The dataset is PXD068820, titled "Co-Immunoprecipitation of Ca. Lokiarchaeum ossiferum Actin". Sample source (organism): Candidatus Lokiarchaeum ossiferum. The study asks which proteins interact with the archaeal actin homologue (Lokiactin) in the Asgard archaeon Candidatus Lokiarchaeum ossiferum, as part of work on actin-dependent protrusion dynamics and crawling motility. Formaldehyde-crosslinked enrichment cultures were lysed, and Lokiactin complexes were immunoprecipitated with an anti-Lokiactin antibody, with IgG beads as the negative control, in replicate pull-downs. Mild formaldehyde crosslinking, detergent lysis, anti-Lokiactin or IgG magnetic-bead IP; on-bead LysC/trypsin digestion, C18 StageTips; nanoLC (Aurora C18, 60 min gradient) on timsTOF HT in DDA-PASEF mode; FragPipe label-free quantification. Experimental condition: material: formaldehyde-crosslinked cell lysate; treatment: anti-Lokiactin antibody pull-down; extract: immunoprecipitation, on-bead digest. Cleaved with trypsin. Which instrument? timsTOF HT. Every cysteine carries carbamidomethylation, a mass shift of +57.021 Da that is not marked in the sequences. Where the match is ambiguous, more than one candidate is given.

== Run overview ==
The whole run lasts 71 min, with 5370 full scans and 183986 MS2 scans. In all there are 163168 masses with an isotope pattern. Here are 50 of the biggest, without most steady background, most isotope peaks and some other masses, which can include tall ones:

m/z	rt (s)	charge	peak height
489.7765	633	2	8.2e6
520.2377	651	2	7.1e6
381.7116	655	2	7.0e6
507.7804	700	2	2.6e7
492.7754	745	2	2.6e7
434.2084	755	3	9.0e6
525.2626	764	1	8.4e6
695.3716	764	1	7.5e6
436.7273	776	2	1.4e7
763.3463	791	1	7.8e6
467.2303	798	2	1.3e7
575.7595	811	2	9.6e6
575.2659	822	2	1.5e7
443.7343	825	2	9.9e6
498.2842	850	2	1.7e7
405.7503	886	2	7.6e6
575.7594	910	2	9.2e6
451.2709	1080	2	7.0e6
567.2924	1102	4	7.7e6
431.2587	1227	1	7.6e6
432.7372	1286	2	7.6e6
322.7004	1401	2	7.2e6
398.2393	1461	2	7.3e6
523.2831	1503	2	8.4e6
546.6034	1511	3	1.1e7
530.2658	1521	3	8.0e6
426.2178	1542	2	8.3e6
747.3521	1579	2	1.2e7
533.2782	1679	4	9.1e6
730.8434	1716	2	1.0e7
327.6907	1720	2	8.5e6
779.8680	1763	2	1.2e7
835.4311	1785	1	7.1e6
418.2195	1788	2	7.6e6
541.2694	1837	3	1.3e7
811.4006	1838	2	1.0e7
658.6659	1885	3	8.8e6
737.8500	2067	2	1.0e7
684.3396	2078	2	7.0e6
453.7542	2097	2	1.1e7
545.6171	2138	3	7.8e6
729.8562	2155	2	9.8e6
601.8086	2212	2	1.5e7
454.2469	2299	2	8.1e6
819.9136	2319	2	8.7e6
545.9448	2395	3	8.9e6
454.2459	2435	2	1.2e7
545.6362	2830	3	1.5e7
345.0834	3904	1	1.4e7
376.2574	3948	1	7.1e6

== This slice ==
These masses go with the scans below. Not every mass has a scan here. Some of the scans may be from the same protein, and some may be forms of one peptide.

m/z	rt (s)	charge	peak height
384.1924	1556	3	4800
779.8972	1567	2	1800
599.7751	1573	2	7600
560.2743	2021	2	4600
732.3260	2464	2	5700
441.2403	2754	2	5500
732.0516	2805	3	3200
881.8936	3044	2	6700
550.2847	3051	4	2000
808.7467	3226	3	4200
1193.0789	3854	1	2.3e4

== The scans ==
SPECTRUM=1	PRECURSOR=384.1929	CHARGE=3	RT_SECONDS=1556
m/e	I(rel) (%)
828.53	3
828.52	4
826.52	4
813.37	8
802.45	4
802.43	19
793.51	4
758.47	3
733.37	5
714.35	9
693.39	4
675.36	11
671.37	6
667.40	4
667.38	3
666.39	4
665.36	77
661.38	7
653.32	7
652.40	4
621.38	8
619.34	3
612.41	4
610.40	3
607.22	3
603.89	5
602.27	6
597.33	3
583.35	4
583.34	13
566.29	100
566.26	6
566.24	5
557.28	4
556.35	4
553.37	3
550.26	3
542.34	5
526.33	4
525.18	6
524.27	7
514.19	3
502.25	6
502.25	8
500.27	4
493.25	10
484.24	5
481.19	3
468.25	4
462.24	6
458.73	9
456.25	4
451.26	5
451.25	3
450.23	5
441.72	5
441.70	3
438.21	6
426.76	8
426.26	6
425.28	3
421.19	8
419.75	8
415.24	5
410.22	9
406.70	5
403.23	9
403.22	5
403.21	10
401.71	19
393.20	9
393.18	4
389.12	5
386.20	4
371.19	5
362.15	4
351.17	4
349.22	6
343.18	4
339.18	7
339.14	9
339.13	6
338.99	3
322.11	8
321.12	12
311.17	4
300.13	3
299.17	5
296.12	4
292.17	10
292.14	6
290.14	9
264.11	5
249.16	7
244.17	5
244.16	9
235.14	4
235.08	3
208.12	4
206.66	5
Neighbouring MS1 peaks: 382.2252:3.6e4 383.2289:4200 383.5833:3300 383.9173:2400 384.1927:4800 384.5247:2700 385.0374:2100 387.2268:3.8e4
Sequence: FSNHVYIDR (0.99)
Protein: Bifunctional protein GlmU (NEF87_004029, A0ABY6HZ72)
Fragment ions:
* 290.14 = y_2
* 403.23 = y_3
* 566.29 = y_4
* 665.36 = y_5
* 802.43 = y_6
* 401.71 = y_6^2
* 458.73 = y_7^2
* 502.25 = y_8^2
* 386.20 = y_3-17
* 393.20 = y_6-17^2
* 450.23 = y_7-17^2
* 493.25 = y_8-18^2
* 339.14 = int(SNH)
* 438.21 = int(SNHV)

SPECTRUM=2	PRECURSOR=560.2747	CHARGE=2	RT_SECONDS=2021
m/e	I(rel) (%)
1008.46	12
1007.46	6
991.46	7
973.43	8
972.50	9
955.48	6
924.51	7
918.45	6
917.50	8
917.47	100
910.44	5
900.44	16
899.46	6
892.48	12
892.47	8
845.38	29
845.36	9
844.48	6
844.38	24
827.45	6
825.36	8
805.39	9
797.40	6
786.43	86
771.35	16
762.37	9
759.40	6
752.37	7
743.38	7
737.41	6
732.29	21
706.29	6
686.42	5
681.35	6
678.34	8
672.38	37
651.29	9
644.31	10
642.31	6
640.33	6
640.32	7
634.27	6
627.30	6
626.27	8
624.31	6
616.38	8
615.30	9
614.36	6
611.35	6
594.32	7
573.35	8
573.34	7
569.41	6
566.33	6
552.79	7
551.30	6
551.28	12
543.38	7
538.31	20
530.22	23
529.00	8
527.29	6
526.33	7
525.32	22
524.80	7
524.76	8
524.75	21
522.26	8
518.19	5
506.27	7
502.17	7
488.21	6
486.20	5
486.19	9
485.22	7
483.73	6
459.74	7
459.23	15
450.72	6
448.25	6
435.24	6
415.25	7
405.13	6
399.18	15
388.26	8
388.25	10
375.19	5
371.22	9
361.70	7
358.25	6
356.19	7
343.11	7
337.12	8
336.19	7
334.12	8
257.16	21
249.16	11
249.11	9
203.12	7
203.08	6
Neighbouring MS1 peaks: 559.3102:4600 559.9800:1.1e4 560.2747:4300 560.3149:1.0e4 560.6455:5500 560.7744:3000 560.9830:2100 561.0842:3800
Sequence: AMMNFHIQK (0.99)
Protein: Bifunctional protein GlmU (NEF87_004029, A0ABY6HZ72)
Fragment ions:
* 388.26 = y_3
* 525.32 = y_4
* 672.38 = y_5
* 786.43 = y_6
* 917.47 = y_7
* 459.23 = y_7^2
* 524.76 = y_8^2
* 203.08 = b_2
* 334.12 = b_3
* 732.29 = b_6
* 845.38 = b_7
* 973.43 = b_8
* 257.16 = y_2-18
* 900.44 = y_7-17
* 450.72 = y_7-17^2
* 399.18 = int(NFH)
* 530.22 = int(MNFH)

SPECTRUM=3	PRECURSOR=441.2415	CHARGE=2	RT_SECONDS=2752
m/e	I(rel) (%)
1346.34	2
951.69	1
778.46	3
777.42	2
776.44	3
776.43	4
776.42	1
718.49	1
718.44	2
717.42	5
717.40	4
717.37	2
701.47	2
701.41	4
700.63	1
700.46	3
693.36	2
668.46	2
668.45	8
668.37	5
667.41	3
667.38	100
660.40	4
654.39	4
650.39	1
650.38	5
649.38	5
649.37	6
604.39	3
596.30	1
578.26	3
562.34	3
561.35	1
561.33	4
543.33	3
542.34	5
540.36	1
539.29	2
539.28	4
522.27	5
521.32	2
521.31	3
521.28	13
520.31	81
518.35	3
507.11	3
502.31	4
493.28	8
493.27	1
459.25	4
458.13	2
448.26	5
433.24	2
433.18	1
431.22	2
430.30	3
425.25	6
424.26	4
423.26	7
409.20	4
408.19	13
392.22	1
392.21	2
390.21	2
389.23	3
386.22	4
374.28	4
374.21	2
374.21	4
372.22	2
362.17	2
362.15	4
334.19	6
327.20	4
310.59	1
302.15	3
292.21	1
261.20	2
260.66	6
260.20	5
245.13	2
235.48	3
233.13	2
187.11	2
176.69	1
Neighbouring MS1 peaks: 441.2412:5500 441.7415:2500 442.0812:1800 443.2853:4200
Sequence: DVFPYLK (0.90)
Protein: Bifunctional protein GlmU (NEF87_004029, A0ABY6HZ72)
Fragment ions:
* 260.20 = y_2
* 423.26 = y_3
* 520.31 = y_4
* 667.38 = y_5
* 334.19 = y_5^2
* 362.17 = b_3
* 717.37 = b_6-18
* 187.11 = a_2
* 245.13 = int(FP)
* 374.21 = int(PYL)
* 408.19 = int(FPY)
* 521.28 = int(FPYL)

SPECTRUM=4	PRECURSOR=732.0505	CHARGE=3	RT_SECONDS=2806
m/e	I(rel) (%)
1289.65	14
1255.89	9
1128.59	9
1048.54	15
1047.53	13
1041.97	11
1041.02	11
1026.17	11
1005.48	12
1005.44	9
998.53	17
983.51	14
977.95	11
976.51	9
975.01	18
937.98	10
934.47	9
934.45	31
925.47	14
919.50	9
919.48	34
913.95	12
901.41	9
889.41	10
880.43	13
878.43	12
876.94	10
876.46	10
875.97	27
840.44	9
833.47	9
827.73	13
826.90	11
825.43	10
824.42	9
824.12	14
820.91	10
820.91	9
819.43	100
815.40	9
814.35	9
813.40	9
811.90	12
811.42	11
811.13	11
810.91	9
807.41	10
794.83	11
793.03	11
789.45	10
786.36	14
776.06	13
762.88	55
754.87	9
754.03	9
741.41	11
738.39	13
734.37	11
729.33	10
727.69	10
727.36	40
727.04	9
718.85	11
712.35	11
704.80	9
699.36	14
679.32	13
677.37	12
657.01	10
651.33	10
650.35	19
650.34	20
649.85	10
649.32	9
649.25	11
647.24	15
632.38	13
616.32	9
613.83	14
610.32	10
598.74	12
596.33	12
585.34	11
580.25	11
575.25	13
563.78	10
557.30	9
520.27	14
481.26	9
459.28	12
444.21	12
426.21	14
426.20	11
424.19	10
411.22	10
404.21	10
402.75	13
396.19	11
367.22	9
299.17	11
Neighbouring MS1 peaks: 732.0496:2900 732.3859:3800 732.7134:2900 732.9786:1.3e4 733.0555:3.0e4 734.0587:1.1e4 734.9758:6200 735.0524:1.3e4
Sequence: VEQSIIANNVEIADHCIIR (0.90)
Protein: Bifunctional protein GlmU (NEF87_004029, A0ABY6HZ72)
Fragment ions:
* 813.40 = y_6
* 563.78 = y_9^2
* 727.36 = y_12^2
* 762.88 = y_13^2
* 819.43 = y_14^2
* 875.97 = y_15^2
* 919.48 = y_16^2
* 983.51 = y_17^2
* 444.21 = b_4
* 557.30 = b_5
* 741.41 = b_7
* 718.85 = y_12-17^2
* 810.91 = y_14-17^2
* 975.01 = y_17-17^2
* 426.20 = b_4-18
* 299.17 = int(IAN)

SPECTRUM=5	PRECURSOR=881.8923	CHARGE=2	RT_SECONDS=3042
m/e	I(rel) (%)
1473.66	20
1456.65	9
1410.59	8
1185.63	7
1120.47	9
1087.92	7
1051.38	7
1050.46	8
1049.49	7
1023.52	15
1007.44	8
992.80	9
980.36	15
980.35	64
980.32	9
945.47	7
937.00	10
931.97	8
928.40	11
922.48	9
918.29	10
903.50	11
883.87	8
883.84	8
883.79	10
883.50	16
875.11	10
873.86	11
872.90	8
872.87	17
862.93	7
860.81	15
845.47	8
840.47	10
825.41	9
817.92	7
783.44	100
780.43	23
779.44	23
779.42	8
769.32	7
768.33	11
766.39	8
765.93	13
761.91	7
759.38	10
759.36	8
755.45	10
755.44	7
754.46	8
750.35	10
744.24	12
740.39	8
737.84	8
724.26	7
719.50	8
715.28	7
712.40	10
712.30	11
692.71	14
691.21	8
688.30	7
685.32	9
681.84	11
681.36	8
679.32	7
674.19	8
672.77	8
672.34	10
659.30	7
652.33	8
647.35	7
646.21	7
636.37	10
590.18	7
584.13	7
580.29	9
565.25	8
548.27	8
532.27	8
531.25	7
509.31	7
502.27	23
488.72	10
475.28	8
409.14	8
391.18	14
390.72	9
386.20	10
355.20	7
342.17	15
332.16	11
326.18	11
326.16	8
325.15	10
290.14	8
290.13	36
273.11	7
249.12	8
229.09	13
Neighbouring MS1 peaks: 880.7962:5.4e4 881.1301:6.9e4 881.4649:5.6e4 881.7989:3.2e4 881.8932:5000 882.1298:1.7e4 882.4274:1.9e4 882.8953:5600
Sequence: APSVFPLAPCCGDTPSS (0.80)
Fragment ions:
* 290.14 = y_3
* 391.18 = y_4
* 980.35 = y_9
* 1051.38 = y_10
* 355.20 = b_4
* 502.27 = b_5
* 712.40 = b_7
* 783.44 = b_8
* 1473.66 = b_14
* 755.45 = a_8
* 872.90 = parent-18^2

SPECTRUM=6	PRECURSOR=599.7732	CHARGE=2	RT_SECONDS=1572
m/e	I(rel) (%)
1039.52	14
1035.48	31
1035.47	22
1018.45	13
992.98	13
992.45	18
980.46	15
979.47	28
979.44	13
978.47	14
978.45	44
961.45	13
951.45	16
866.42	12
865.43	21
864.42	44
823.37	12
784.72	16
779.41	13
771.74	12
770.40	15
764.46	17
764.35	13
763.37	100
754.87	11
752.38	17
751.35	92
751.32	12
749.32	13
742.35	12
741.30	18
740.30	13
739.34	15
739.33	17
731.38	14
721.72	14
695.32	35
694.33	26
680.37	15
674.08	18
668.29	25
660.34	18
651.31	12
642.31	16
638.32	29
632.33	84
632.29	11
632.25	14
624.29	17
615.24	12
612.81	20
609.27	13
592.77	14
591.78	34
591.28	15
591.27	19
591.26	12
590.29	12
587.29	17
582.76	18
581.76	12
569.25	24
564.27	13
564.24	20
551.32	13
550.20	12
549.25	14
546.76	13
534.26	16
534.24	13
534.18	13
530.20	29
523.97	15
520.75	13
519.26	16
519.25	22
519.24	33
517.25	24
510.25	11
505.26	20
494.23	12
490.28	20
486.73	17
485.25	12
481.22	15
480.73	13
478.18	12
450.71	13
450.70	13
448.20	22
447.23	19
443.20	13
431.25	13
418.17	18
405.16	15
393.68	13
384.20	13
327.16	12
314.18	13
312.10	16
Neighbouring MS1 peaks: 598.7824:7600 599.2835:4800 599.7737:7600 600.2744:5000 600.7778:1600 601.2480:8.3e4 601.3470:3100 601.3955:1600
Sequence: YGNTMLAEDGK (0.99)
Protein: Bifunctional protein GlmU (NEF87_004029, A0ABY6HZ72)
Fragment ions:
* 448.20 = y_4
* 519.24 = y_5
* 632.33 = y_6
* 763.37 = y_7
* 864.42 = y_8
* 978.45 = y_9
* 1035.48 = y_10
* 751.35 = b_7
* 961.45 = y_9-17
* 480.73 = y_9-18^2
* 481.22 = y_9-17^2
* 1018.45 = y_10-17
* 418.17 = b_4-18
* 550.20 = b_5-17
* 591.26 = parent-17^2

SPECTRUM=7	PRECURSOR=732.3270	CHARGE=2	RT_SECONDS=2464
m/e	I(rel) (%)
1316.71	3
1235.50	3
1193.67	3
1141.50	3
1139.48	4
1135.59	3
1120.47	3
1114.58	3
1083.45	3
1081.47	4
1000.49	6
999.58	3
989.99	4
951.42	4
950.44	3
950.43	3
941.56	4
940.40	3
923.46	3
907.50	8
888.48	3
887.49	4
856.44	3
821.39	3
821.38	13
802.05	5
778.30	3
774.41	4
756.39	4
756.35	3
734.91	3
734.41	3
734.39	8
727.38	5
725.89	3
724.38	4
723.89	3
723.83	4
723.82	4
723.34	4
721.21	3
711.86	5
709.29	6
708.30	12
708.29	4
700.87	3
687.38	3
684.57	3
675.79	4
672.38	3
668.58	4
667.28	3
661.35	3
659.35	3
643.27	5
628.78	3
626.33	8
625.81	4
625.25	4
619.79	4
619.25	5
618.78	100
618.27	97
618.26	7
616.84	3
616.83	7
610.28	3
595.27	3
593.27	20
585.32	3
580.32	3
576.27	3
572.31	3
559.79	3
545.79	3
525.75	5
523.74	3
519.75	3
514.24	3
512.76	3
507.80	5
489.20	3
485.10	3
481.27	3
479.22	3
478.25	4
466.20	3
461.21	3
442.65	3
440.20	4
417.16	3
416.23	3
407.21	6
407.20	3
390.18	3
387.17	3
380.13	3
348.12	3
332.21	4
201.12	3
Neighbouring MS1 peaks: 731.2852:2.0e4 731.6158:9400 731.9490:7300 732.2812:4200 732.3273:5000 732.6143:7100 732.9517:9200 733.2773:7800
Sequence: LDPGMELDADTMR (0.99)
Protein: GTP-binding protein (NEF87_004497, A0ABY6HXF9)
Fragment ions:
* 407.21 = y_3
* 593.27 = y_5
* 708.30 = y_6
* 821.38 = y_7
* 950.43 = y_8
* 1081.47 = y_9
* 618.27 = y_11^2
* 675.79 = y_12^2
* 514.24 = b_5
* 643.27 = b_6
* 756.35 = b_7
* 390.18 = y_3-17
* 1120.47 = y_10-18
* 667.28 = y_12-17^2
* 201.12 = a_2
* 723.82 = parent-17^2
* 348.12 = int(DTM)
* 489.20 = int(MELD)
* 618.78 = y_11^2 13C

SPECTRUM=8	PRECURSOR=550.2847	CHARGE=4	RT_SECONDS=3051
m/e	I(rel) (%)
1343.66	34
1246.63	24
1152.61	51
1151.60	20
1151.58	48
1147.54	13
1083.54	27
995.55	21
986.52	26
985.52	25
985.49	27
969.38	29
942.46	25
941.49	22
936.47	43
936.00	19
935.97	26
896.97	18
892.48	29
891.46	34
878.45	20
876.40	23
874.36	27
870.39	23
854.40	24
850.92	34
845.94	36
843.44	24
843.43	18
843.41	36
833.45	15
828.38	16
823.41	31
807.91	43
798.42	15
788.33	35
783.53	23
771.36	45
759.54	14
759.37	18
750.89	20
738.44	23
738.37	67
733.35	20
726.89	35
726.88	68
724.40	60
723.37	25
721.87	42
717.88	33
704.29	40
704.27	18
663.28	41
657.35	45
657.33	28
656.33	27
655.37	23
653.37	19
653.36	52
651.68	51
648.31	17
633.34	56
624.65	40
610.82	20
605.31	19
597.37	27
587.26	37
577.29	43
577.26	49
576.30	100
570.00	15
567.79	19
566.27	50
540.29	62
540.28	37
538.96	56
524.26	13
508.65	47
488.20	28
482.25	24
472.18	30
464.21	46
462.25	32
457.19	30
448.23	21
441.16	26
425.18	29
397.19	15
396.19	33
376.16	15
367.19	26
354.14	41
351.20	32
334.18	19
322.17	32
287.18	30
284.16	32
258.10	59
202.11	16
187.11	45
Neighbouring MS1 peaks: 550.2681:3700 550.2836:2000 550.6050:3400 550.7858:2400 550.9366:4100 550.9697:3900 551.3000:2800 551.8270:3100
Sequence: PMVSVANRPMIDYAIDHLR (0.65)
Protein: Bifunctional protein GlmU (NEF87_004029, A0ABY6HZ72), if the peptide is right
Fragment ions:
* 540.29 = y_4
* 653.37 = y_5
* 724.40 = y_6
* 1246.63 = y_10
* 1343.66 = y_11
* 892.48 = y_15^2
* 936.00 = y_16^2
* 985.52 = y_17^2
* 657.35 = y_17^3
* 1083.54 = b_10
* 656.33 = b_12^2
* 985.49 = y_8-17
* 798.42 = y_13-18^2
* 397.19 = b_4-18

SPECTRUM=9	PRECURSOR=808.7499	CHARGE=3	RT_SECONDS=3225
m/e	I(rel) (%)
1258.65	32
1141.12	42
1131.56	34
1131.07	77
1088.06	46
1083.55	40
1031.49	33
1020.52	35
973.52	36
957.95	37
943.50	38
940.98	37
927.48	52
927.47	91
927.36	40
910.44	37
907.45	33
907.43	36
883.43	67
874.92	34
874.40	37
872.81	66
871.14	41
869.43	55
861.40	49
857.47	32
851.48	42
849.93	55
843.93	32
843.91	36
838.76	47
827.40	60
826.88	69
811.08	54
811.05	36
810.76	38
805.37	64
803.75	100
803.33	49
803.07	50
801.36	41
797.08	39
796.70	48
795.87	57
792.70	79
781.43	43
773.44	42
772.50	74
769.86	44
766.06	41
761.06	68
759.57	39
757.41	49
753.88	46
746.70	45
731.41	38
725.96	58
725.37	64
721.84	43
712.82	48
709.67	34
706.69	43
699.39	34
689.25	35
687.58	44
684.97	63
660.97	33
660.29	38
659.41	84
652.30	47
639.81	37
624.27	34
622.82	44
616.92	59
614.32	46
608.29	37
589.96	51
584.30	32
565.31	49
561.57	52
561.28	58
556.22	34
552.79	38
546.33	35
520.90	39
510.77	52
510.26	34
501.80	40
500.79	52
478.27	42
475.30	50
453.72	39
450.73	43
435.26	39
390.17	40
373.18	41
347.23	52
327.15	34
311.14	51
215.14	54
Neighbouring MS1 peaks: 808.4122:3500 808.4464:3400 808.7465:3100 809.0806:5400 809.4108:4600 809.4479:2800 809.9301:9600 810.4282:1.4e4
Sequence: LRETINEYFEENNLLAQSIK (0.90)
Protein: Uncharacterized protein (NEF87_004170, A0ABY6HWT9)
Fragment ions:
* 347.23 = y_3
* 546.33 = y_5
* 659.41 = y_6
* 772.50 = y_7
* 500.79 = y_9^2
* 565.31 = y_10^2
* 1258.65 = y_11
* 510.26 = b_8^2
* 769.86 = b_12^2
* 826.88 = b_13^2
* 883.43 = b_14^2
* 435.26 = y_8-17^2
* 639.81 = b_10-17^2
* 874.92 = b_14-17^2
* 1131.07 = b_19-17^2
* 803.07 = parent-17^3

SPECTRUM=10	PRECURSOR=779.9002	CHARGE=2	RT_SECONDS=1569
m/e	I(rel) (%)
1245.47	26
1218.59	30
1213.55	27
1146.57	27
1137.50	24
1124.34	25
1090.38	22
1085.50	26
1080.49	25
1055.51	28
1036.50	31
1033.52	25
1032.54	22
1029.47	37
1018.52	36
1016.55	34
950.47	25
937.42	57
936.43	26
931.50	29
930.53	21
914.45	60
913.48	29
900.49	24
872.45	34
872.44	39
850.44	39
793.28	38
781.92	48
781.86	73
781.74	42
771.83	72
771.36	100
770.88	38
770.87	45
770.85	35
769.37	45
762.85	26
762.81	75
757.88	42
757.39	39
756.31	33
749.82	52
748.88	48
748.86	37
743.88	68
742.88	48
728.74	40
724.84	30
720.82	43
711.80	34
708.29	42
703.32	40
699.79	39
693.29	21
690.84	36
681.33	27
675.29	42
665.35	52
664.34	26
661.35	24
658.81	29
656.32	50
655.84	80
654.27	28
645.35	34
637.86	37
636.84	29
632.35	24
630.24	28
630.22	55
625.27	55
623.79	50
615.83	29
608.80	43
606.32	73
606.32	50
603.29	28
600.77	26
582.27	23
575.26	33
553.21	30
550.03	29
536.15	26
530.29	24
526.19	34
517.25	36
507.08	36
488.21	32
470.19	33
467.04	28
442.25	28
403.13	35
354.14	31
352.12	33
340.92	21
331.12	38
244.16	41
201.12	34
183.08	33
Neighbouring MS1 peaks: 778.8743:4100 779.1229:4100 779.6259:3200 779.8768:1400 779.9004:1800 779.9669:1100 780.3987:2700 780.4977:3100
Sequence: no peptide assigned

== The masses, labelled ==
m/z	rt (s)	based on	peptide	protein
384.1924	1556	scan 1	FSNHVYIDR	Bifunctional protein GlmU (A0ABY6HZ72)
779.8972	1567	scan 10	unlabelled	-
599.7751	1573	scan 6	YGNTMLAEDGK	Bifunctional protein GlmU (A0ABY6HZ72)
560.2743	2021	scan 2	AMMNFHIQK	Bifunctional protein GlmU (A0ABY6HZ72)
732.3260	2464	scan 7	LDPGMELDADTMR	GTP-binding protein (A0ABY6HXF9)
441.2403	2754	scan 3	DVFPYLK	Bifunctional protein GlmU (A0ABY6HZ72)
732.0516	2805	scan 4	VEQSIIANNVEIADHCIIR	Bifunctional protein GlmU (A0ABY6HZ72)
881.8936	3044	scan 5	APSVFPLAPCCGDTPSS (uncertain)	-
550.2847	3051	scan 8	PMVSVANRPMIDYAIDHLR (uncertain)	Bifunctional protein GlmU (A0ABY6HZ72), if the peptide is right
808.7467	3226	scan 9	LRETINEYFEENNLLAQSIK	Uncharacterized protein (A0ABY6HWT9)
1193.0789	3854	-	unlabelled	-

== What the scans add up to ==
- Scans 1, 2, 3, 4 and 6: 5 peptides of Bifunctional protein GlmU (NEF87_004029, A0ABY6HZ72). These scans cover residues 125-133, 151-161, 216-222, 319-327 and 342-360 of its 390 residues. Scan 8 may belong here too.